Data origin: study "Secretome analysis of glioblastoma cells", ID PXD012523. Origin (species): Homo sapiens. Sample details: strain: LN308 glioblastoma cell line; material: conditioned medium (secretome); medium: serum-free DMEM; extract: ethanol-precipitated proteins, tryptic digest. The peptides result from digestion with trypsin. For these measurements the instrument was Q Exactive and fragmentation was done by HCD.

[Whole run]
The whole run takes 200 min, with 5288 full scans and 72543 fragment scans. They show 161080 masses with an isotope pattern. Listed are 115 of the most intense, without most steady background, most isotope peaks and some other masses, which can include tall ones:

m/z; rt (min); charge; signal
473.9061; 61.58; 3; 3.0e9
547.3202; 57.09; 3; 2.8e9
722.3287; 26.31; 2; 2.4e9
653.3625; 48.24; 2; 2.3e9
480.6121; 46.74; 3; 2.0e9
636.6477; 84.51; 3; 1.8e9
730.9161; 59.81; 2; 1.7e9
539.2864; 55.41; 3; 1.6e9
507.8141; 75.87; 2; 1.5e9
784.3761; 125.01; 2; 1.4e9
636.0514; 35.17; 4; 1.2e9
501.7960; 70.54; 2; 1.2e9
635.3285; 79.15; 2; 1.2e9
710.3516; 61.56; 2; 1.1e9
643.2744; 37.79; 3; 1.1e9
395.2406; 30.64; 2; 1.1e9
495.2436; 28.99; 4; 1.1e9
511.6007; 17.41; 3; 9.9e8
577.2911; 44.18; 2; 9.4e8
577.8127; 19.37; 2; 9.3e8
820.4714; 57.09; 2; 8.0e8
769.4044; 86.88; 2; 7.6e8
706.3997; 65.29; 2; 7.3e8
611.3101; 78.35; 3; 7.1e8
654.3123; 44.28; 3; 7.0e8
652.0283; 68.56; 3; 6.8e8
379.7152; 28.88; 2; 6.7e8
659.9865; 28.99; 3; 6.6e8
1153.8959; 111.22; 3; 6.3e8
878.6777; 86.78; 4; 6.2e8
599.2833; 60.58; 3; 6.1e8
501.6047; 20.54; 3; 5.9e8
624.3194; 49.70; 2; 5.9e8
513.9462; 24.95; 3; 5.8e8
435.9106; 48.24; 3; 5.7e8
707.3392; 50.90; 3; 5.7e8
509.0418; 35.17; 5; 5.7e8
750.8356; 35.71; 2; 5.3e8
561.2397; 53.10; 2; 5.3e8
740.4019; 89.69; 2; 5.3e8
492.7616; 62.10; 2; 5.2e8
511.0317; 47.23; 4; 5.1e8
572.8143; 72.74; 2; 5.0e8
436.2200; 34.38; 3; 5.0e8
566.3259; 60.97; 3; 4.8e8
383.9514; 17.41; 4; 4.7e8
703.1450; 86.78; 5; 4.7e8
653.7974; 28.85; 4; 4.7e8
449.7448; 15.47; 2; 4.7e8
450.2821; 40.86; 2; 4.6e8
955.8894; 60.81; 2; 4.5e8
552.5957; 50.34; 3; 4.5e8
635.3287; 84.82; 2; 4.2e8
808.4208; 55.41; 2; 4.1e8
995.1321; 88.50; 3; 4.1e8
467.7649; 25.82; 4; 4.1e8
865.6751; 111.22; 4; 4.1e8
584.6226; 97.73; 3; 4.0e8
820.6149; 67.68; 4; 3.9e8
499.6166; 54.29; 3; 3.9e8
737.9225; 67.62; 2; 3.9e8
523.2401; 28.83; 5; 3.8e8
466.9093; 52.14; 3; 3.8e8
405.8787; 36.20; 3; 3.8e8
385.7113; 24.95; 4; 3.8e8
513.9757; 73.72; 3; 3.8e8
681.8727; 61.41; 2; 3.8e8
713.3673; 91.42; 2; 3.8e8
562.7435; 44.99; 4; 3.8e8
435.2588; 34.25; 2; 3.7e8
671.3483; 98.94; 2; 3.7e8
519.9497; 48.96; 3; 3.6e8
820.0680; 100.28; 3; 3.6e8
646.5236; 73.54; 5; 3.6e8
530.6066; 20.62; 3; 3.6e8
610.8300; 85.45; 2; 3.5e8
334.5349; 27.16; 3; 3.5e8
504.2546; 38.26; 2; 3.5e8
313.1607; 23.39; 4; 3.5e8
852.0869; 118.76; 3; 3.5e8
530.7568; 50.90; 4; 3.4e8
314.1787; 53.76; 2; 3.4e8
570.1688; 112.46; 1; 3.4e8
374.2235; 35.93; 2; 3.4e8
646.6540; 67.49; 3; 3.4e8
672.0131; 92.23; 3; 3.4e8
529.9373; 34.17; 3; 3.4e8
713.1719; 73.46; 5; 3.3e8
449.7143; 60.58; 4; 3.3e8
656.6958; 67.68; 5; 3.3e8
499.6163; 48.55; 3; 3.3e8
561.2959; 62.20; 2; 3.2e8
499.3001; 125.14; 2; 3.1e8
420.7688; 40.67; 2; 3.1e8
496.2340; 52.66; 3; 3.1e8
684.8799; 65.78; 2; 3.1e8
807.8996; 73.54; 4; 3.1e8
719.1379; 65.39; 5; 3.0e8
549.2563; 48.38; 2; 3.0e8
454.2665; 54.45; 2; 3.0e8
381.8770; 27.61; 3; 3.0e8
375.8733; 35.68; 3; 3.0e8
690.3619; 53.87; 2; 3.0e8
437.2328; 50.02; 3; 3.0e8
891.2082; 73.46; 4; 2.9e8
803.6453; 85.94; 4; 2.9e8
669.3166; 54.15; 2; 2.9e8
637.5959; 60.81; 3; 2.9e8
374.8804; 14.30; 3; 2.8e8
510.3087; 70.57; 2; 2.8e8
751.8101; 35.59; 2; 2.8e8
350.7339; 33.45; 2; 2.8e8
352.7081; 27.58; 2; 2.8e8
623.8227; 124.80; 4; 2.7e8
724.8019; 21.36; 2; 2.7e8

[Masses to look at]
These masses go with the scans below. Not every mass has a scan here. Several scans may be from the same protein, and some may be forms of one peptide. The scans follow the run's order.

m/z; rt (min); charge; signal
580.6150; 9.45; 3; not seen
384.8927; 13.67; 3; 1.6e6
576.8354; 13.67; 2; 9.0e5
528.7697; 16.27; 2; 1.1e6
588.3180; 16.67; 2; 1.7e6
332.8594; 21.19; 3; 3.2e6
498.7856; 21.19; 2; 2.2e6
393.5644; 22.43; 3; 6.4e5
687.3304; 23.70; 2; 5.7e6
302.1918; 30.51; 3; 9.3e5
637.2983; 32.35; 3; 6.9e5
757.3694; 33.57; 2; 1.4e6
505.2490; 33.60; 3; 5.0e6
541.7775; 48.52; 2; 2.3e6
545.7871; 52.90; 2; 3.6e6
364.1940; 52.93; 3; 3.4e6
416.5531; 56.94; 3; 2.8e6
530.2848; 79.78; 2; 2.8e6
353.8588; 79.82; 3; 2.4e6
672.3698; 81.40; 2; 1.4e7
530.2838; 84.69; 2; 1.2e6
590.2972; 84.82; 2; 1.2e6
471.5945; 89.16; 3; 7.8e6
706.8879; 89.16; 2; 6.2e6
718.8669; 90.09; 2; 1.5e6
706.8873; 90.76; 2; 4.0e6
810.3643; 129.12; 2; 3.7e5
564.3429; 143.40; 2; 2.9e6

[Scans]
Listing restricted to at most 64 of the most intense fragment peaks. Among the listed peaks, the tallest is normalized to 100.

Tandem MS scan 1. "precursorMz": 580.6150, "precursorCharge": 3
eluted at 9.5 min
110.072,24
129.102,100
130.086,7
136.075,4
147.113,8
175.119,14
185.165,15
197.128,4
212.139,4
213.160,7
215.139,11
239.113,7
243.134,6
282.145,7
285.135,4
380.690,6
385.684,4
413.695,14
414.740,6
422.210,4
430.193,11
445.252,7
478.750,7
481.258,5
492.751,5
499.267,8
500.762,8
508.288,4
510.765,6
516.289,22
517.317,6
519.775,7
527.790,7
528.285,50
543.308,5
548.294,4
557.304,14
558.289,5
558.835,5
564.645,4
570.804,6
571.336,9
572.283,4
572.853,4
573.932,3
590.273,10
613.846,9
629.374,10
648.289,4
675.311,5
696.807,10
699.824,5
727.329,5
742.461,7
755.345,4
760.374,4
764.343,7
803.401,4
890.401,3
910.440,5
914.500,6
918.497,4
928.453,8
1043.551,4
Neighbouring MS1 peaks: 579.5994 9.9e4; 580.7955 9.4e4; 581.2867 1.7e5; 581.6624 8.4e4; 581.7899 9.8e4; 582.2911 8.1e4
Interpreted peaks: 175.119: y1, 590.273: y5, 727.329: y6, 890.401: y7, 699.824: y12 2+, 764.343: y13 2+, 213.160: b2, 755.345: y13-H2O 2+, 185.165: a2, 110.072: H immonium, 136.075: Y immonium
Ranking:
#1 VLEAGDKHYHPSC[Carbamidomethyl]AR | 0.90

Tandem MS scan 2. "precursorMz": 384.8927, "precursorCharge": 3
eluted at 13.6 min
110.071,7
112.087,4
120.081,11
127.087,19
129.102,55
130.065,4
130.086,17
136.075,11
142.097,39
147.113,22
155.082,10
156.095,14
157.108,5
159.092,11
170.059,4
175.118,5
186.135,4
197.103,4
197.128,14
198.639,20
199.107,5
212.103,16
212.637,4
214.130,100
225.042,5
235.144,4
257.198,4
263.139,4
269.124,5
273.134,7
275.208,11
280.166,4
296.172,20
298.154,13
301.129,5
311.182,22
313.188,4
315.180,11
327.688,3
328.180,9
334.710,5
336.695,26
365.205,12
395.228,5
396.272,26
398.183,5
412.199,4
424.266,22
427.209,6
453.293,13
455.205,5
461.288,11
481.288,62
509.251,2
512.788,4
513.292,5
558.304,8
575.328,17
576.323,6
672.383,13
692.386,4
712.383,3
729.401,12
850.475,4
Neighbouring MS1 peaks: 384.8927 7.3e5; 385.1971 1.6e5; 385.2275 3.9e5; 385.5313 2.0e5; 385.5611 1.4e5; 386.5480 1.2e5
Interpreted peaks: 147.113: y1, 275.208: y2, 461.288: y3, 575.328: y4, 672.383: y5, 336.695: y5 2+, 729.401: y6, 365.205: y6 2+, 214.130: b2, 311.182: b3, 156.095: b3 2+, 424.266: b4, 212.637: b4 2+, 481.288: b5, 692.386: b7, 129.102: y1-H2O, 130.086: y1-NH3, 257.198: y2-H2O, 558.304: y4-NH3, 328.180: y5-NH3 2+, 712.383: y6-NH3, 197.103: b2-NH3, 186.135: a2, 396.272: a4, 453.293: a5, 127.087: internal GP-CO, 155.082: internal GP, 212.103: internal PN, 269.124: internal GPN, 273.134: internal NW-CO, 301.129: internal NW, 315.180: internal WK, 398.183: internal PNW, 455.205: internal GPNW, 112.087: R-NH3 immonium, 159.092: W immonium
Ranking:
#1 RGPLGPNWKK | 0.99

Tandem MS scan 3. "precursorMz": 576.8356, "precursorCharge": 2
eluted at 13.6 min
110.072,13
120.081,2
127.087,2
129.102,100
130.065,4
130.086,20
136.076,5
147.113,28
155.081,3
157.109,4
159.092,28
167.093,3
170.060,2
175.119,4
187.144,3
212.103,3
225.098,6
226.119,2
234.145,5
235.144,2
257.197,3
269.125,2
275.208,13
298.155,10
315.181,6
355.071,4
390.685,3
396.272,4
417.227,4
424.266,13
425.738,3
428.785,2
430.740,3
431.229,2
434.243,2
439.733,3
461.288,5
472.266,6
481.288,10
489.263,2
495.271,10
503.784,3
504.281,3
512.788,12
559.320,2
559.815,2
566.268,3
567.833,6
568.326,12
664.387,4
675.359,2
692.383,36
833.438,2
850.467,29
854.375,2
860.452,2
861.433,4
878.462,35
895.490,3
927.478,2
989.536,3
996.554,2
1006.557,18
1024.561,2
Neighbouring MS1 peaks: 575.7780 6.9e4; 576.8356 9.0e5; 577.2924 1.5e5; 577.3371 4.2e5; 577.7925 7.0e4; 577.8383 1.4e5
Same neutral mass as scan 2, at another charge and at about the same time. The peaks in common include that scan's b4, b5, b7, y1, y2 and y3.
Interpreted peaks: 147.113: y1, 275.208: y2, 461.288: y3, 996.554: y9, 424.266: b4, 481.288: b5, 692.383: b7, 878.462: b8, 439.733: b8 2+, 1006.557: b9, 503.784: b9 2+, 129.102: y1-H2O, 130.086: y1-NH3, 257.197: y2-H2O, 675.359: b7-NH3, 860.452: b8-H2O, 861.433: b8-NH3, 989.536: b9-NH3, 495.271: b9-NH3 2+, 396.272: a4, 664.387: a7, 850.467: a8, 567.833: parent-H2O 2+, 568.326: parent-NH3 2+, 127.087: internal GP-CO, 155.081: internal GP, 212.103: internal PN, 269.125: internal GPN, 315.181: internal WK, 159.092: W immonium
Ranking:
#1 RGPLGPNWKK | 0.99

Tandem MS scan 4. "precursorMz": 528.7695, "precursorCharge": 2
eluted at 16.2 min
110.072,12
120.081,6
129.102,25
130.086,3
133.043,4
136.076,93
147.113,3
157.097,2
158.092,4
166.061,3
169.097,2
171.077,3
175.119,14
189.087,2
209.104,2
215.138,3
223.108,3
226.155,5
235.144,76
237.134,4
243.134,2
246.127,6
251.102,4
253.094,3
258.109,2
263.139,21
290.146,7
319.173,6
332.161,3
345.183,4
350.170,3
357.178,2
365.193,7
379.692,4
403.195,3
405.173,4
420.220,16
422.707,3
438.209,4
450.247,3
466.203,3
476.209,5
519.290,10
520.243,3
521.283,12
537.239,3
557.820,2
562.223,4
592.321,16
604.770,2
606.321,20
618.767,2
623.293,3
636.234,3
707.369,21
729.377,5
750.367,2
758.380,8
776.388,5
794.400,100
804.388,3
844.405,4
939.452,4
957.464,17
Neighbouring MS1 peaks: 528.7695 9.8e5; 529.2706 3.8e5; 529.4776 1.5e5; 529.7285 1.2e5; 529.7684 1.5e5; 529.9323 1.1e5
Interpreted peaks: 175.119: y1, 319.173: y3, 420.220: y4, 519.290: y5, 606.321: y6, 707.369: y7, 794.400: y8, 957.464: y9, 263.139: b2, 350.170: b3, 158.092: y1-NH3, 403.195: y4-NH3, 345.183: y7-H2O 2+, 776.388: y8-H2O, 939.452: y9-H2O, 332.161: b3-H2O, 520.243: b5-H2O, 235.144: a2, 171.077: internal ST-H2O, 189.087: internal ST, 223.108: internal YS-CO, 251.102: internal YS, 136.076: Y immonium
Ranking:
#1 VYSTSVTGSR | 0.99

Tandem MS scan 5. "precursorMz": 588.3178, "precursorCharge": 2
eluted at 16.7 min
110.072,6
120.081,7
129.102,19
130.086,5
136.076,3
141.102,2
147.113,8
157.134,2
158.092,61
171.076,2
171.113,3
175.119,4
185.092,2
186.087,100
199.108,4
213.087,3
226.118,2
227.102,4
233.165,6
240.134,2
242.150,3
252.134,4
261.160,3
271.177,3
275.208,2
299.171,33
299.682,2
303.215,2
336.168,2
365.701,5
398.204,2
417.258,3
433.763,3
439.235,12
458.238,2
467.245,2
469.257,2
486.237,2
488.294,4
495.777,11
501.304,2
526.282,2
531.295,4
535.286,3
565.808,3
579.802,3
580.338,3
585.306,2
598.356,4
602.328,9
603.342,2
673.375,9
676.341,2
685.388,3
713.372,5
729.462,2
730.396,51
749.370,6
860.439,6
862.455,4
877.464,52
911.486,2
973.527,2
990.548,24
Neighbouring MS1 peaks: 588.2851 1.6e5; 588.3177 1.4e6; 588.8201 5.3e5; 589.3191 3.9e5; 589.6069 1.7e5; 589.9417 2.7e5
Interpreted peaks: 147.113: y1, 303.215: y2, 417.258: y3, 488.294: y4, 673.375: y6, 730.396: y7, 365.701: y7 2+, 877.464: y8, 439.235: y8 2+, 990.548: y9, 495.777: y9 2+, 531.295: y10 2+, 186.087: b2, 299.171: b3, 129.102: y1-H2O, 130.086: y1-NH3, 585.306: y5-NH3, 713.372: y7-NH3, 860.439: y8-NH3, 973.527: y9-NH3, 158.092: a2, 271.177: a3, 579.802: parent-NH3 2+, 233.165: internal LF-CO, 261.160: internal LF, 120.081: F immonium
Ranking:
#1 [Carbamidomethyl]-GALFGANANRK | 0.85

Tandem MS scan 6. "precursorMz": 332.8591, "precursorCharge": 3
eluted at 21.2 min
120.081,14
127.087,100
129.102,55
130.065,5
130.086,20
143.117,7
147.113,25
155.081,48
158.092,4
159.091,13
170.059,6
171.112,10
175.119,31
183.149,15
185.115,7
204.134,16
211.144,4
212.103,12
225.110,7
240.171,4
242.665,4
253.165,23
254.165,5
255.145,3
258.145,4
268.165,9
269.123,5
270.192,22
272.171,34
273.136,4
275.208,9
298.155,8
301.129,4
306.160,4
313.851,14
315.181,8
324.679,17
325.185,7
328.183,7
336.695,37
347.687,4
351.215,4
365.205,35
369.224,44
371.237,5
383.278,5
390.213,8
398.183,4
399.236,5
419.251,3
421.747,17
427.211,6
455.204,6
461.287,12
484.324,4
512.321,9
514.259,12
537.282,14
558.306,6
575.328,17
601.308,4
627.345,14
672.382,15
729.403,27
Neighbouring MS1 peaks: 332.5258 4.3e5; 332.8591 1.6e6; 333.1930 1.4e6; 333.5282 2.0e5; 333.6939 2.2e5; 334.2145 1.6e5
Compared with scan 2, this peptide measures about 156.10 Da lighter. Recurring here: scan 2's y1, y2, y3, y4, y5, y5 2+, y6 and y6 2+. Shifted by that mass: that scan's b3 to 155.081 (b2 here), b4 to 268.165 (b3 here), b5 to 325.185 (b4 here).
Interpreted peaks: 147.113: y1, 275.208: y2, 461.287: y3, 575.328: y4, 672.382: y5, 336.695: y5 2+, 729.403: y6, 365.205: y6 2+, 421.747: y7 2+, 313.851: y8 3+, 155.081: b2, 268.165: b3, 325.185: b4, 129.102: y1-H2O, 130.086: y1-NH3, 558.306: y4-NH3, 328.183: y5-NH3 2+, 127.087: a2, 240.171: a3, 143.117: internal LG-CO, 171.112: internal LG, 183.149: internal PL-CO, 211.144: internal PL, 212.103: internal PN, 269.123: internal GPN, 273.136: internal NW-CO, 301.129: internal NW, 315.181: internal WK, 398.183: internal PNW, 455.204: internal GPNW, 159.091: W immonium
Ranking:
#1 GPLGPNWKK | 0.99

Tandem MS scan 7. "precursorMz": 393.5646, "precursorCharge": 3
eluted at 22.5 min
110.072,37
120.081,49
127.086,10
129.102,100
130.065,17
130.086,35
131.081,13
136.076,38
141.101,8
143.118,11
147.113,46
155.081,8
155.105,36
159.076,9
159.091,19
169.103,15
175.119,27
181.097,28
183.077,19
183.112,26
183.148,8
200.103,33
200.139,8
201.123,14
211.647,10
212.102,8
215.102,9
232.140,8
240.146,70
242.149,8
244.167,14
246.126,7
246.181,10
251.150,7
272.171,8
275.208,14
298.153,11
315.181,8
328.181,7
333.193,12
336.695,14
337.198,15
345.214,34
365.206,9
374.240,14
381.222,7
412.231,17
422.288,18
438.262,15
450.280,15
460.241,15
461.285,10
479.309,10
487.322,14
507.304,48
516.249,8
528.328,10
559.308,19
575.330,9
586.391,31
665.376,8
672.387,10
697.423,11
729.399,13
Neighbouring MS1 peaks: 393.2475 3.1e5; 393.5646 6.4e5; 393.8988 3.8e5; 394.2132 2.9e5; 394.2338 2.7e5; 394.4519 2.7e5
Compared with scan 3, the neutral mass is about 26.02 Da heavier. The peaks in common include that scan's y1, y2 and y3. Shifted by that mass: that scan's b4 to 450.280, b5 to 507.304.
Interpreted peaks: 147.113: y1, 275.208: y2, 461.285: y3, 575.330: y4, 672.387: y5, 336.695: y5 2+, 729.399: y6, 365.206: y6 2+, 240.146: b2, 337.198: b3, 169.103: b3 2+, 450.280: b4, 507.304: b5, 129.102: y1-H2O, 130.086: y1-NH3, 328.181: y5-NH3 2+, 422.288: a4, 479.309: a5, 159.091: W immonium
Ranking:
#1 [Delta:H(2)C(2)]-RGPLGPNWKK | 0.80

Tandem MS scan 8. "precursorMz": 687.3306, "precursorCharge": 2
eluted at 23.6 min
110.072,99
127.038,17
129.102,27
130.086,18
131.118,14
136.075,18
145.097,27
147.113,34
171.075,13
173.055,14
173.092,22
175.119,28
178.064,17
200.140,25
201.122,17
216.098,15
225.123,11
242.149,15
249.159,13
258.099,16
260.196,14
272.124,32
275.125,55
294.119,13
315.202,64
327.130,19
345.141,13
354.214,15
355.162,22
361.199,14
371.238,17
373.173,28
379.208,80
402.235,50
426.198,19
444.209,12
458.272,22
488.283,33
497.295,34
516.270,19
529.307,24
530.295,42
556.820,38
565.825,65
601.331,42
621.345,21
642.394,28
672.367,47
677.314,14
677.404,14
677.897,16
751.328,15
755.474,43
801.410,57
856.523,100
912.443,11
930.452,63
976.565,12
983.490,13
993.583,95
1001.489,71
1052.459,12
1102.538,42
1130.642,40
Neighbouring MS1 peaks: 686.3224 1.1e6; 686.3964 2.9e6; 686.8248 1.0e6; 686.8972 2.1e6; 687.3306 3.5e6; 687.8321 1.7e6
Interpreted peaks: 147.113: y1, 315.202: y3, 402.235: y4, 530.295: y6, 601.331: y7, 672.367: y8, 801.410: y9, 930.452: y10, 1001.489: y11, 1102.538: y12, 173.055: b2, 272.124: b3, 373.173: b4, 444.209: b5, 129.102: y1-H2O, 130.086: y1-NH3, 200.140: y2-H2O, 201.122: y2-NH3, 912.443: y10-H2O, 355.162: b4-H2O, 426.198: b5-H2O, 216.098: internal GAS
Ranking:
#1 GDVTAEEAAGASPAK | 0.99
Probably co-isolated: IQHHTLLASPVR (2+, m/z 686.40): 175.119: y1, 242.149: b2, 371.238: y3, 379.208: b3, 458.272: y4, 516.270: b4, 529.307: y5, 642.394: y6, 755.474: y7, 856.523: y8, 993.583: y9, 1130.642: y10

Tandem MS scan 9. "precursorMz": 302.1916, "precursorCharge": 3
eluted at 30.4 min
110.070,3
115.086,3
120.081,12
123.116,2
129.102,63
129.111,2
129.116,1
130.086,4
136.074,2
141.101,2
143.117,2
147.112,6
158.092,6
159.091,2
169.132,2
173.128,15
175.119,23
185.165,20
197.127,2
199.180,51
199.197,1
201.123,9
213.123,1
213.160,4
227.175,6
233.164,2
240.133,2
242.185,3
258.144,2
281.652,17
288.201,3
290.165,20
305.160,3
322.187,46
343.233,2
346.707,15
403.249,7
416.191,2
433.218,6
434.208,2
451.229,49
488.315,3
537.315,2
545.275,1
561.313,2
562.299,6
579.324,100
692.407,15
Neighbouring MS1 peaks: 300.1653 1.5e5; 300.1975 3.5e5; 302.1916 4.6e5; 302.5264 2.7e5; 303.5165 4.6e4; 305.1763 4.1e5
Interpreted peaks: 175.119: y1, 322.187: y2, 451.229: y3, 579.324: y4, 290.165: y4 2+, 692.407: y5, 346.707: y5 2+, 403.249: y6 2+, 213.160: b2, 158.092: y1-NH3, 305.160: y2-NH3, 433.218: y3-H2O, 561.313: y4-H2O, 562.299: y4-NH3, 281.652: y4-NH3 2+, 185.165: a2, 199.180: internal LI-CO, 227.175: internal LI, 240.133: internal KE-H2O, 242.185: internal IK, 258.144: internal KE, 120.081: F immonium
Ranking:
#1 VLIKEFR | 0.99

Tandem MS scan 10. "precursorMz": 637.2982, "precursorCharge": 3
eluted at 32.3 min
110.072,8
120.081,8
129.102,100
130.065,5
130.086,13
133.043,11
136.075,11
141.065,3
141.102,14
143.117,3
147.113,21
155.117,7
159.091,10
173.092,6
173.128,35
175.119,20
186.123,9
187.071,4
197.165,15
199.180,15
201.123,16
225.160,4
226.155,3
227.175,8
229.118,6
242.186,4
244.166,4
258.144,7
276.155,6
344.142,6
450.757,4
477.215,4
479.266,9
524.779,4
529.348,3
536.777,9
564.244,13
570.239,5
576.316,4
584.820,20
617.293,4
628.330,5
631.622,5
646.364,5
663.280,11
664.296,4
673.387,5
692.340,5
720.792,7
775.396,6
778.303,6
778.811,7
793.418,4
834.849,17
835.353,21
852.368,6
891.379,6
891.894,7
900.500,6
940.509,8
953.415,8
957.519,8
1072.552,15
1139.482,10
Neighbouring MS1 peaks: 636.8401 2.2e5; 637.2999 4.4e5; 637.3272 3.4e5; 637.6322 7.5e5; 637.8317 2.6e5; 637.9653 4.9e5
Interpreted peaks: 147.113: y1, 276.155: y2, 564.244: y5, 692.340: y6, 852.368: y7, 953.415: y8, 477.215: y8 2+, 1139.482: y10, 570.239: y10 2+, 663.280: y11 2+, 720.792: y12 2+, 778.303: y13 2+, 834.849: y14 2+, 891.379: y15 2+, 242.186: b2, 129.102: y1-H2O, 130.086: y1-NH3, 258.144: y2-H2O, 835.353: y7-NH3, 225.160: b2-NH3, 631.622: parent-NH3 3+, 344.142: internal LDD, 133.043: C(cam) immonium, 159.091: W immonium, 778.811: y13 2+ 13C
Ranking:
#1 KILDDWGETC[Carbamidomethyl]KGC[Carbamidomethyl]AEK | 0.99

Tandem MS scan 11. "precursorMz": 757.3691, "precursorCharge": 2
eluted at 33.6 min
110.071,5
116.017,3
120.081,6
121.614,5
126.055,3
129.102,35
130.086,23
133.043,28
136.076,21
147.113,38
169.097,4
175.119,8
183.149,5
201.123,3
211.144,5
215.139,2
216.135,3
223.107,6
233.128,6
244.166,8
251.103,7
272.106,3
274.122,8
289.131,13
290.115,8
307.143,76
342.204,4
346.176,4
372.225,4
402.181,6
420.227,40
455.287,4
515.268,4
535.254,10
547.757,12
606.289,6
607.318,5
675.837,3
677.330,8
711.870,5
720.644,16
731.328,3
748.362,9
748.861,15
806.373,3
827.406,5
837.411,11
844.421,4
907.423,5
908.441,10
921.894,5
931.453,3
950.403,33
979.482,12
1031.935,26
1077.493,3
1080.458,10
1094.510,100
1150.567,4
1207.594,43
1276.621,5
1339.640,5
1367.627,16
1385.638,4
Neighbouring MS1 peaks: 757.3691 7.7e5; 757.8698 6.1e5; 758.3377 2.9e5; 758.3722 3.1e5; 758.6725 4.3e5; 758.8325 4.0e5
Interpreted peaks: 147.113: y1, 307.143: y2, 420.227: y3, 535.254: y4, 606.289: y5, 677.330: y6, 806.373: y7, 907.423: y8, 675.837: y12 2+, 251.103: b2, 607.318: b5, 837.411: b7, 908.441: b8, 979.482: b9, 1094.510: b10, 547.757: b10 2+, 1207.594: b11, 1367.627: b12, 129.102: y1-H2O, 130.086: y1-NH3, 289.131: y2-H2O, 290.115: y2-NH3, 346.176: b3-H2O, 1077.493: b10-NH3, 223.107: a2, 748.362: parent-H2O 2+, 748.861: parent-NH3 2+, 201.123: internal SI, 274.122: internal LC[Carbamidomethyl], 133.043: C(cam) immonium, 136.076: Y immonium
Ranking:
#1 YSISRTEAADLC[Carbamidomethyl]K | 0.99

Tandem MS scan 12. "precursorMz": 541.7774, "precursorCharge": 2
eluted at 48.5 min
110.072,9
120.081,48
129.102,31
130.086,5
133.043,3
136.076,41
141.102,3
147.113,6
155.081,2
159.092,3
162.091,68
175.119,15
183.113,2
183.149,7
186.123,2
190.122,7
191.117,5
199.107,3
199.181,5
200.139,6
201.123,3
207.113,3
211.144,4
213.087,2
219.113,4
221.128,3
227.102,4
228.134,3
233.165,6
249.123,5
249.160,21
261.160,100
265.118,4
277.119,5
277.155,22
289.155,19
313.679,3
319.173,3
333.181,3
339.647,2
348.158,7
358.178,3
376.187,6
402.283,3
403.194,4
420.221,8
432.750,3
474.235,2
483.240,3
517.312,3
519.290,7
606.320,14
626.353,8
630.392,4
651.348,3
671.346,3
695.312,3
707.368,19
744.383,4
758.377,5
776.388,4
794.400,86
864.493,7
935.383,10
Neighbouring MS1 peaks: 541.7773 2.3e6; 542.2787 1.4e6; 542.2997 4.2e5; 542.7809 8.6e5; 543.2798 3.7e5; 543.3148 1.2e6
Compared with scan 4, this peptide measures about 26.02 Da heavier. The peaks in common include that scan's y1, y3, y4, y5, y6, y7 and y8. Shifted by that mass: scan 4's b2 to 289.155, b3 to 376.187.
Interpreted peaks: 175.119: y1, 319.173: y3, 420.221: y4, 519.290: y5, 606.320: y6, 707.368: y7, 794.400: y8, 289.155: b2, 376.187: b3, 403.194: y4-NH3, 776.388: y8-H2O, 358.178: b3-H2O, 261.160: a2, 183.113: internal VT-H2O, 201.123: internal VT, 136.076: Y immonium
Ranking:
#1 [Delta:H(2)C(2)]-VYSTSVTGSR | 0.80

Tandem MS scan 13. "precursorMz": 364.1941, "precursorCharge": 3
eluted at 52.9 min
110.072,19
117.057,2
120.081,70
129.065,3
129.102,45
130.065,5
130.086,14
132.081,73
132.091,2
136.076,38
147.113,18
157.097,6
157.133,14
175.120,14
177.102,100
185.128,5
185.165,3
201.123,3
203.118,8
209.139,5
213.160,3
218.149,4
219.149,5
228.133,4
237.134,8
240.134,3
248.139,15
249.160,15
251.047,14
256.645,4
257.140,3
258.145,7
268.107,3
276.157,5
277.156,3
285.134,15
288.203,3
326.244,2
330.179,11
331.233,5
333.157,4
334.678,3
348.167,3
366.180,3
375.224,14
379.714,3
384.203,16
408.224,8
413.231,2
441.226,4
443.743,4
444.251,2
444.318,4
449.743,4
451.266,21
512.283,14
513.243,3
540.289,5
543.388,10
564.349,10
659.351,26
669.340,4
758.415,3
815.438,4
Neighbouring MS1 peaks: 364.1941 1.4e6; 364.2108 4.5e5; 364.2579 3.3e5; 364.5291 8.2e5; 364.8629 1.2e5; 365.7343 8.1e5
Interpreted peaks: 147.113: y1, 276.157: y2, 375.224: y3, 512.283: y4, 256.645: y4 2+, 659.351: y5, 330.179: y5 2+, 758.415: y6, 379.714: y6 2+, 815.438: y7, 408.224: y7 2+, 443.743: y8 2+, 333.157: b3, 129.102: y1-H2O, 130.086: y1-NH3, 258.145: y2-H2O, 177.102: a1, 248.139: a2, 129.065: internal AG, 157.097: internal GV, 209.139: internal HV-CO, 228.133: internal AGV, 237.134: internal HV, 257.140: internal FH-CO, 285.134: internal FH, 348.167: internal HVE-H2O, 366.180: internal HVE, 384.203: internal VFH, 441.226: internal GVFH, 513.243: internal FHVE, 110.072: H immonium, 120.081: F immonium
Ranking:
#1 [Carbamidomethyl]-FAGVFHVEK | 0.90

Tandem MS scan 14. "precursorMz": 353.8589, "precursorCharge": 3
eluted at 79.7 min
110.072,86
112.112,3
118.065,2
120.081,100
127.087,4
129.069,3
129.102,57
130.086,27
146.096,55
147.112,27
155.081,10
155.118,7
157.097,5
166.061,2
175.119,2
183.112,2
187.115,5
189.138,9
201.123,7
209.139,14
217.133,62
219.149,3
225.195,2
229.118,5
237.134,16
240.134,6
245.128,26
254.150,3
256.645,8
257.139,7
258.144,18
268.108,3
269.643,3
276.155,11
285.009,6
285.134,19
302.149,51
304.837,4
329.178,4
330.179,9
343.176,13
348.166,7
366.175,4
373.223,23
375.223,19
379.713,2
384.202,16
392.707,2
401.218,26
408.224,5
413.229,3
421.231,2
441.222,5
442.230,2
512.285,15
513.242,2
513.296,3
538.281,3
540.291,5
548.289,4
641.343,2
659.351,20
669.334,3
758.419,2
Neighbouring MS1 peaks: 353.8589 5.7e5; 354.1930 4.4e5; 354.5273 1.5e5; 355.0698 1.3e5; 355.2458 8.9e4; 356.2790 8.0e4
Relative to scan 13, this peptide measures about 31.01 Da lighter. The peaks in common include that scan's y3, y4, y4 2+, y5, y5 2+, y6, y6 2+ and y7 2+. Moved by the same mass: scan 13's b3 to 302.149.
Interpreted peaks: 147.112: y1, 276.155: y2, 375.223: y3, 512.285: y4, 256.645: y4 2+, 659.351: y5, 330.179: y5 2+, 758.419: y6, 379.713: y6 2+, 408.224: y7 2+, 245.128: b2, 302.149: b3, 401.218: b4, 548.289: b5, 343.176: b6 2+, 392.707: b7 2+, 129.102: y1-H2O, 130.086: y1-NH3, 258.144: y2-H2O, 641.343: y5-H2O, 146.096: a1, 217.133: a2, 373.223: a4, 157.097: internal GV, 201.123: internal VE-CO, 209.139: internal HV-CO, 229.118: internal VE, 237.134: internal HV, 257.139: internal FH-CO, 285.134: internal FH, 348.166: internal HVE-H2O, 366.175: internal HVE, 384.202: internal VFH, 441.222: internal GVFH, 513.242: internal FHVE, 110.072: H immonium, 120.081: F immonium
Ranking:
#1 [Delta:H(2)C(2)]-FAGVFHVEK | 0.90

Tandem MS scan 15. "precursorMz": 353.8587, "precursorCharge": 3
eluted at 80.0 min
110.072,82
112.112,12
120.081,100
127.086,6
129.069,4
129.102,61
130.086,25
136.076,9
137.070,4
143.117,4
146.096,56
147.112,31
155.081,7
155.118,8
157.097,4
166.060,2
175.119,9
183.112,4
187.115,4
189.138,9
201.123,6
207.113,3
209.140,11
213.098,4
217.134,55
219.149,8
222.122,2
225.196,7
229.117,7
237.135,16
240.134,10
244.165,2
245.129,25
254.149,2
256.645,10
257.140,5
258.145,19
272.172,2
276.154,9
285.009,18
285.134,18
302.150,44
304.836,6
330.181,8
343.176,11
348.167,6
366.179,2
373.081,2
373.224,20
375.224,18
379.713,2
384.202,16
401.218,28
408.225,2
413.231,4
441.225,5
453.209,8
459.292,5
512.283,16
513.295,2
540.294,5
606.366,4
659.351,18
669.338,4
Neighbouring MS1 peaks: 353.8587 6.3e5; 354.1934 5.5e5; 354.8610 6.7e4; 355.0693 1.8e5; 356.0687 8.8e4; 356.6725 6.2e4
The same precursor as scan 14 and at about the same time. Recurring here: scan 14's y2, y3, y4, y4 2+, y5, y5 2+, y6 2+ and y7 2+.
Interpreted peaks: 147.112: y1, 276.154: y2, 375.224: y3, 512.283: y4, 256.645: y4 2+, 659.351: y5, 330.181: y5 2+, 379.713: y6 2+, 408.225: y7 2+, 245.129: b2, 302.150: b3, 401.218: b4, 343.176: b6 2+, 129.102: y1-H2O, 130.086: y1-NH3, 258.145: y2-H2O, 146.096: a1, 217.134: a2, 373.224: a4, 157.097: internal GV, 201.123: internal VE-CO, 209.140: internal HV-CO, 229.117: internal VE, 237.135: internal HV, 257.140: internal FH-CO, 285.134: internal FH, 348.167: internal HVE-H2O, 366.179: internal HVE, 384.202: internal VFH, 441.225: internal GVFH, 110.072: H immonium, 120.081: F immonium
Ranking:
#1 [Delta:H(2)C(2)]-FAGVFHVEK | 0.90

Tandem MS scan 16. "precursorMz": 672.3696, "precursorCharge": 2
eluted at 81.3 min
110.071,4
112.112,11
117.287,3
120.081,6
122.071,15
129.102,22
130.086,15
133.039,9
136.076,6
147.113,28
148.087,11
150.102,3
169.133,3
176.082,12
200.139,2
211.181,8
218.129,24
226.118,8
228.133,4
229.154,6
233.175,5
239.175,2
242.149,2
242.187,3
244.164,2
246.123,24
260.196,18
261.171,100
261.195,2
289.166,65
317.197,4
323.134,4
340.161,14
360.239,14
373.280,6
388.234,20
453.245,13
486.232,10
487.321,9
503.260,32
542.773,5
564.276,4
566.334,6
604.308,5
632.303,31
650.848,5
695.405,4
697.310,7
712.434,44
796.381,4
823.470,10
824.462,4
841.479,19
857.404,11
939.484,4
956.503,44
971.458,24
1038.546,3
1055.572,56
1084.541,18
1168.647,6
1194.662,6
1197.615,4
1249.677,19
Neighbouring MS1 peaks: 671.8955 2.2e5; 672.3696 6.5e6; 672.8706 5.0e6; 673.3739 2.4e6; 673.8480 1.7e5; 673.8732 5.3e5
Interpreted peaks: 147.113: y1, 260.196: y2, 373.280: y3, 487.321: y4, 242.149: b2, 857.404: b7, 971.458: b8, 486.232: b8 2+, 1084.541: b9, 542.773: b9 2+, 1197.615: b10, 129.102: y1-H2O, 130.086: y1-NH3, 242.187: y2-H2O, 956.503: y8-NH3
Ranking:
#1 QIESDRQNLLK | 0.90

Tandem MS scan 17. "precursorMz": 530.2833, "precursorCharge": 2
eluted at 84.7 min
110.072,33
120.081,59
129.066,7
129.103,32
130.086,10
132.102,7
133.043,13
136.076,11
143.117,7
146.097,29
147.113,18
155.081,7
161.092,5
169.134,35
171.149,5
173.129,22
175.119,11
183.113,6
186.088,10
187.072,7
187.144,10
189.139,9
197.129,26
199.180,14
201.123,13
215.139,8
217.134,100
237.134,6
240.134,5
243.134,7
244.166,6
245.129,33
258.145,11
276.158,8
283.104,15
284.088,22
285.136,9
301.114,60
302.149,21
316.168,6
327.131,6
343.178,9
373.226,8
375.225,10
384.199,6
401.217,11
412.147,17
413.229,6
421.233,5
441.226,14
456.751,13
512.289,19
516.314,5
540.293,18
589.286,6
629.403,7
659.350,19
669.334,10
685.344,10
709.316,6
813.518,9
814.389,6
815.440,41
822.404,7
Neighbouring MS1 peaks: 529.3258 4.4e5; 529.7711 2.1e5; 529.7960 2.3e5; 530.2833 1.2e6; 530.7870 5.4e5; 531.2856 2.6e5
Interpreted peaks: 147.113: y1, 276.158: y2, 375.225: y3, 512.289: y4, 659.350: y5, 815.440: y7, 245.129: b2, 302.149: b3, 401.217: b4, 685.344: b6, 343.178: b6 2+, 129.103: y1-H2O, 130.086: y1-NH3, 258.145: y2-H2O, 146.097: a1, 217.134: a2, 373.226: a4, 129.066: internal AG, 237.134: internal HV, 285.136: internal FH, 441.226: internal GVFH, 110.072: H immonium, 120.081: F immonium
Ranking:
#1 [Delta:H(2)C(2)]-FAGVFHVEK | 0.50

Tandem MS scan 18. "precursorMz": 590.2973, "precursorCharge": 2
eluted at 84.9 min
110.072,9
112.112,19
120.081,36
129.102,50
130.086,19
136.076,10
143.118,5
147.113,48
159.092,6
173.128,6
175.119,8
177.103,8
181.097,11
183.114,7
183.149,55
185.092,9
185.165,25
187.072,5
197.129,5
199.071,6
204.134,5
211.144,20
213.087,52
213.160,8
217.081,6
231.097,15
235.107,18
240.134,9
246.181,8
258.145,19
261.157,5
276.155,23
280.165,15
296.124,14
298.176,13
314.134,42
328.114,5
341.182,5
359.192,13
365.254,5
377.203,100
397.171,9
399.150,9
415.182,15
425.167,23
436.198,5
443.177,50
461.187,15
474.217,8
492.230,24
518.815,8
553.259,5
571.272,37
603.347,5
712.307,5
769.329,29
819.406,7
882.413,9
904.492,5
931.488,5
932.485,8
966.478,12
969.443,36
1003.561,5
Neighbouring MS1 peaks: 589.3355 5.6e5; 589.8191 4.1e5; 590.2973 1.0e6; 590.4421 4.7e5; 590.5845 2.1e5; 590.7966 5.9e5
Interpreted peaks: 175.119: y1, 436.198: y3, 712.307: y5, 769.329: y6, 882.413: y7, 969.443: y8, 211.144: b2, 298.176: b3, 280.165: b3-H2O, 183.149: a2, 240.134: internal SIG-H2O, 258.145: internal SIG, 120.081: F immonium
Ranking:
#1 [Delta:H(2)C(2)]-ALSIGFETC[Carbamidomethyl]R | 0.75

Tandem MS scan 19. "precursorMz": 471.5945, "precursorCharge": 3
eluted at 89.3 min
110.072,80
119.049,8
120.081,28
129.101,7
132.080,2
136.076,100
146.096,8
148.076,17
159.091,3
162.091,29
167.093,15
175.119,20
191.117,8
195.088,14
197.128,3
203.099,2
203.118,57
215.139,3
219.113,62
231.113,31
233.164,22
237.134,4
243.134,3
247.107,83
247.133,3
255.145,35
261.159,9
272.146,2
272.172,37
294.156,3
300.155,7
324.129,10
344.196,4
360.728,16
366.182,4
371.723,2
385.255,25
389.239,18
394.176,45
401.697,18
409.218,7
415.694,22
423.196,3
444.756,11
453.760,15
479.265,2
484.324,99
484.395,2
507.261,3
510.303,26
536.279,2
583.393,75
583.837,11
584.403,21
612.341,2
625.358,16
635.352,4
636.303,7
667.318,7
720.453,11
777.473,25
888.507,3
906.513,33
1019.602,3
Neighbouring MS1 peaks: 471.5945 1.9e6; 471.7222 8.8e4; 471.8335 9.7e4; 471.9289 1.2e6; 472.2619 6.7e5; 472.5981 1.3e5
Interpreted peaks: 175.119: y1, 272.172: y2, 385.255: y3, 484.324: y4, 583.393: y5, 720.453: y6, 360.728: y6 2+, 777.473: y7, 389.239: y7 2+, 906.513: y8, 453.760: y8 2+, 1019.602: y9, 510.303: y9 2+, 583.837: y10 2+, 247.107: b2, 394.176: b3, 507.261: b4, 636.303: b5, 415.694: b7 2+, 255.145: y2-NH3, 888.507: y8-H2O, 444.756: y8-H2O 2+, 162.091: a1, 219.113: a2, 366.182: a3, 479.265: a4, 167.093: internal GH-CO, 195.088: internal GH, 215.139: internal IE-CO, 233.164: internal FI-CO, 237.134: internal HV, 243.134: internal IE, 261.159: internal FI, 294.156: internal GHV, 300.155: internal IEG, 324.129: internal EGH, 423.196: internal EGHV, 110.072: H immonium, 120.081: F immonium, 136.076: Y immonium
Ranking:
#1 [Delta:H(2)C(2)]-YGFIEGHVVIPR | 0.85

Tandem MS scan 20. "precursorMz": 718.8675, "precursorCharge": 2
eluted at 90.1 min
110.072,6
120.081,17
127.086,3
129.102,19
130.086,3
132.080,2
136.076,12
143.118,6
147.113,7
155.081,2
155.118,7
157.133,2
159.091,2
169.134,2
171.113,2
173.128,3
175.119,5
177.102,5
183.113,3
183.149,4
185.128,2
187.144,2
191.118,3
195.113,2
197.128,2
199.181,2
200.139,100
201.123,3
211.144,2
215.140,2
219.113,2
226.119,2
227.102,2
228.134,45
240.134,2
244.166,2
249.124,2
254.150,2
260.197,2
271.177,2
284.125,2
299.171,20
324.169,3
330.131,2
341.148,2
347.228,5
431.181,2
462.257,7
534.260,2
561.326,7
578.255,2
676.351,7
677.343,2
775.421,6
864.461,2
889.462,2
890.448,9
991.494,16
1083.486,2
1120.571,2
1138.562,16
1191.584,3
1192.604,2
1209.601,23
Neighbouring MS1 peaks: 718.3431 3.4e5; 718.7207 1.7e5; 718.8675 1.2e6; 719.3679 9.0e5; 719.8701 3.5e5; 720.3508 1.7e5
Interpreted peaks: 147.113: y1, 260.197: y2, 347.228: y3, 462.257: y4, 561.326: y5, 676.351: y6, 775.421: y7, 890.448: y8, 991.494: y9, 1138.562: y10, 1209.601: y11, 228.134: b2, 299.171: b3, 129.102: y1-H2O, 130.086: y1-NH3, 1191.584: y11-H2O, 200.139: a2, 271.177: a3, 157.133: internal LA-CO, 173.128: internal SI-CO, 183.113: internal SI-H2O, 185.128: internal LA, 191.118: internal AF-CO, 201.123: internal SI, 219.113: internal AF, 249.124: internal FT, 330.131: internal DVD, 120.081: F immonium
Ranking:
#1 [Carbamidomethyl]-GLAFTDVDVDSIK | 0.65

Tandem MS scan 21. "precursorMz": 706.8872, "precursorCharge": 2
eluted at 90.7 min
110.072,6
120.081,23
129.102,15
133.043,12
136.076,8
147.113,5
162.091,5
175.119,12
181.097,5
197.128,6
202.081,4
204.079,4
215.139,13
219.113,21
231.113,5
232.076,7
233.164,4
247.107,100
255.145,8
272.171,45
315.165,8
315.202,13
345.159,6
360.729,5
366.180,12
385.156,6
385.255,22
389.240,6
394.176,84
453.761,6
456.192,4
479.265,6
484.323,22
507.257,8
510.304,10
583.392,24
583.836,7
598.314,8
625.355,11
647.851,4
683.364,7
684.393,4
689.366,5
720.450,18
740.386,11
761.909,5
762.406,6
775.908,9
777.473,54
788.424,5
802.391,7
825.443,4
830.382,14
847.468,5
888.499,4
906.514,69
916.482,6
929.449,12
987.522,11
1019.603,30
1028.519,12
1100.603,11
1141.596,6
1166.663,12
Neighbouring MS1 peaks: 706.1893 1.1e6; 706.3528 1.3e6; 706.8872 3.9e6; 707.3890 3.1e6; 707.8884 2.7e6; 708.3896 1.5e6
The same neutral mass as scan 19, in a different charge state. Recurring here: that scan's y6 2+, y7, y7 2+, y8, y8 2+, y9, y9 2+ and y10 2+.
Interpreted peaks: 175.119: y1, 272.171: y2, 385.255: y3, 484.323: y4, 583.392: y5, 720.450: y6, 360.729: y6 2+, 777.473: y7, 389.240: y7 2+, 906.514: y8, 453.761: y8 2+, 1019.603: y9, 510.304: y9 2+, 1166.663: y10, 583.836: y10 2+, 247.107: b2, 394.176: b3, 507.257: b4, 830.382: b7, 929.449: b8, 1028.519: b9, 1141.596: b10, 255.145: y2-NH3, 888.499: y8-H2O, 162.091: a1, 219.113: a2, 366.180: a3, 479.265: a4, 802.391: a7, 110.072: H immonium, 120.081: F immonium, 136.076: Y immonium
Ranking:
#1 [Delta:H(2)C(2)]-YGFIEGHVVIPR | 0.80

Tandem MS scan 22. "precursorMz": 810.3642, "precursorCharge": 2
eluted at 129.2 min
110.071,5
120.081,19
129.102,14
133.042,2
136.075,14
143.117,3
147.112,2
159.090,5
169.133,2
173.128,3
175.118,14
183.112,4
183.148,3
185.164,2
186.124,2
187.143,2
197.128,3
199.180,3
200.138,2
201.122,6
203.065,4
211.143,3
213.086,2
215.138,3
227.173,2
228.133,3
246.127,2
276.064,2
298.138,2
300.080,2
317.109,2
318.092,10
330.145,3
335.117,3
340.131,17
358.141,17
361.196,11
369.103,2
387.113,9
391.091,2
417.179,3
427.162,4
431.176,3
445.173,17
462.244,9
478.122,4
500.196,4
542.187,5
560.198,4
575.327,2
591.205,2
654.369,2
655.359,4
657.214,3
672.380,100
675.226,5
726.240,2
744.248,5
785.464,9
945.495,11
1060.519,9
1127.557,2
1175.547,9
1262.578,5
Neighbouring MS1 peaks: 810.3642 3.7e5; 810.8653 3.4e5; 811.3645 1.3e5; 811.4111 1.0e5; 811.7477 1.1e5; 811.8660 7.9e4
Interpreted peaks: 175.118: y1, 361.196: y2, 462.244: y3, 575.327: y4, 672.380: y5, 785.464: y6, 945.495: y7, 1060.519: y8, 1175.547: y9, 1262.578: y10, 358.141: b3, 445.173: b4, 560.198: b5, 675.226: b6, 654.369: y5-H2O, 655.359: y5-NH3, 340.131: b3-H2O, 427.162: b4-H2O, 542.187: b5-H2O, 657.214: b6-H2O, 330.145: a3, 417.179: a4, 173.128: internal LS-CO, 183.112: internal LS-H2O, 183.148: internal IP-CO, 187.143: internal TL-CO, 197.128: internal TL-H2O, 201.122: internal LS, 203.065: internal SD, 211.143: internal IP, 215.138: internal TL, 276.064: internal DC[Carbamidomethyl], 300.080: internal SDD-H2O, 318.092: internal SDD, 391.091: internal DDC[Carbamidomethyl], 431.176: internal LSDD, 478.122: internal SDDC[Carbamidomethyl], 133.042: C(cam) immonium, 159.090: W immonium
Ranking:
#1 C[Pyro-carbamidomethyl]TLSDDC[Carbamidomethyl]IPLTWR | 0.70

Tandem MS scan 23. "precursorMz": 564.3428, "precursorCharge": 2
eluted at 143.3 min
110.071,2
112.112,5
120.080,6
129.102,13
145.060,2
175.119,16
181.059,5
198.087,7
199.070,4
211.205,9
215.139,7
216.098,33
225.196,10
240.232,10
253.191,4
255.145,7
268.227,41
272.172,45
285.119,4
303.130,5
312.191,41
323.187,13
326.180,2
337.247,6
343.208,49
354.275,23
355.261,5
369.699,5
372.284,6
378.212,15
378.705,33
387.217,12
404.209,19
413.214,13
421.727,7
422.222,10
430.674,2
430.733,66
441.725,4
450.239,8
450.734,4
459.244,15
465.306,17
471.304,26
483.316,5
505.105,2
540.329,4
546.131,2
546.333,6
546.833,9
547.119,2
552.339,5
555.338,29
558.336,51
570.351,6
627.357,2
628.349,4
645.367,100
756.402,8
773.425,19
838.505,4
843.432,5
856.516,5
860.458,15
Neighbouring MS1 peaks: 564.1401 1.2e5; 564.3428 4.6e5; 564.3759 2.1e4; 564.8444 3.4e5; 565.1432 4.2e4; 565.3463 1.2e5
Interpreted peaks: 175.119: y1, 272.172: y2, 343.208: y3, 471.304: y4, 558.336: y5, 645.367: y6, 323.187: y6 2+, 773.425: y7, 387.217: y7 2+, 860.458: y8, 430.733: y8 2+, 268.227: b1, 355.261: b2, 483.316: b3, 570.351: b4, 856.516: b7, 255.145: y2-NH3, 326.180: y3-NH3, 540.329: y5-H2O, 627.357: y6-H2O, 756.402: y7-NH3, 378.212: y7-H2O 2+, 378.705: y7-NH3 2+, 843.432: y8-NH3, 421.727: y8-H2O 2+, 422.222: y8-NH3 2+, 337.247: b2-H2O, 465.306: b3-H2O, 552.339: b4-H2O, 838.505: b7-H2O, 240.232: a1, 555.338: parent-H2O 2+, 198.087: internal SQ-H2O, 216.098: internal SQ, 285.119: internal SQS-H2O, 303.130: internal SQS
Ranking:
#1 [Myristoyl]-GSQSSKAPR | 0.90

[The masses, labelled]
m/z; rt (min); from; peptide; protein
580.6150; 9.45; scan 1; VLEAGDKHYHPSC[Carbamidomethyl]AR; ABLIM1
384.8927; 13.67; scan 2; RGPLGPNWKK; PITPNB
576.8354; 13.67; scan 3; RGPLGPNWKK; PITPNB
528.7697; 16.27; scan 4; VYSTSVTGSR; SH3BGRL3
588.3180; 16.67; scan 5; [Carbamidomethyl]-GALFGANANRK; ATP6V1E1
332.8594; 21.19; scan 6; GPLGPNWKK; PITPNB
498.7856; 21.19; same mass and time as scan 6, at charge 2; GPLGPNWKK; PITPNB
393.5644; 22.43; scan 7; [Delta:H(2)C(2)]-RGPLGPNWKK (uncertain); PITPNB, if the peptide is right
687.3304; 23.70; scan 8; GDVTAEEAAGASPAK; MARCKSL1
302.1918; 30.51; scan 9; VLIKEFR; PITPNB
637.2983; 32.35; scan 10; KILDDWGETC[Carbamidomethyl]KGC[Carbamidomethyl]AEK; MANF
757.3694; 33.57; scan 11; YSISRTEAADLC[Carbamidomethyl]K; CD44
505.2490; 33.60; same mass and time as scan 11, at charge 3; YSISRTEAADLC[Carbamidomethyl]K; CD44
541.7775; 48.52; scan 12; [Delta:H(2)C(2)]-VYSTSVTGSR (uncertain); SH3BGRL3, if the peptide is right
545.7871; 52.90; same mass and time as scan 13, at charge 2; [Carbamidomethyl]-FAGVFHVEK; CD44
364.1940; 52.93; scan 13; [Carbamidomethyl]-FAGVFHVEK; CD44
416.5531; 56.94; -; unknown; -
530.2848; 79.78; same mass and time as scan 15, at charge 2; [Delta:H(2)C(2)]-FAGVFHVEK; CD44
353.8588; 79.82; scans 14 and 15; [Delta:H(2)C(2)]-FAGVFHVEK; CD44
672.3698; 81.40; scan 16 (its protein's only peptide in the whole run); QIESDRQNLLK; CDCA8 (rests on one peptide)
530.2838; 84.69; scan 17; [Delta:H(2)C(2)]-FAGVFHVEK (only a guess); CD44, if the peptide is right
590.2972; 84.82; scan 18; [Delta:H(2)C(2)]-ALSIGFETC[Carbamidomethyl]R (uncertain); CD44, if the peptide is right
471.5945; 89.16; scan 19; [Delta:H(2)C(2)]-YGFIEGHVVIPR; CD44
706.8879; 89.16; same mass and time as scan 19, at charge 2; [Delta:H(2)C(2)]-YGFIEGHVVIPR; CD44
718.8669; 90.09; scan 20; [Carbamidomethyl]-GLAFTDVDVDSIK (uncertain); FN1, if the peptide is right
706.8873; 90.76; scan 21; [Delta:H(2)C(2)]-YGFIEGHVVIPR (uncertain); CD44, if the peptide is right
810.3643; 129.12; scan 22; C[Pyro-carbamidomethyl]TLSDDC[Carbamidomethyl]IPLTWR (uncertain); CD320, if the peptide is right
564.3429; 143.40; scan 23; [Myristoyl]-GSQSSKAPR; MARCKSL1

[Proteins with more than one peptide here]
- Scans 2, 3, 6 and 9: 3 peptides of Phosphatidylinositol transfer protein beta isoform (PITPNB, P48739). These scans cover residues 2-8 and 170-179 of its 271 residues. Scan 7 may belong here too.
- Scans 8 and 23: 2 peptides of MARCKS-related protein (MARCKSL1, P49006). These scans cover residues 2-25 of its 195 residues.
- Scans 11, 13, 14, 15 and 19: 3 peptides of CD44 antigen (CD44, P16070). These scans cover residues 30-38, 42-54 and 79-90 of its 742 residues. Scans 17, 18 and 21 may belong here too.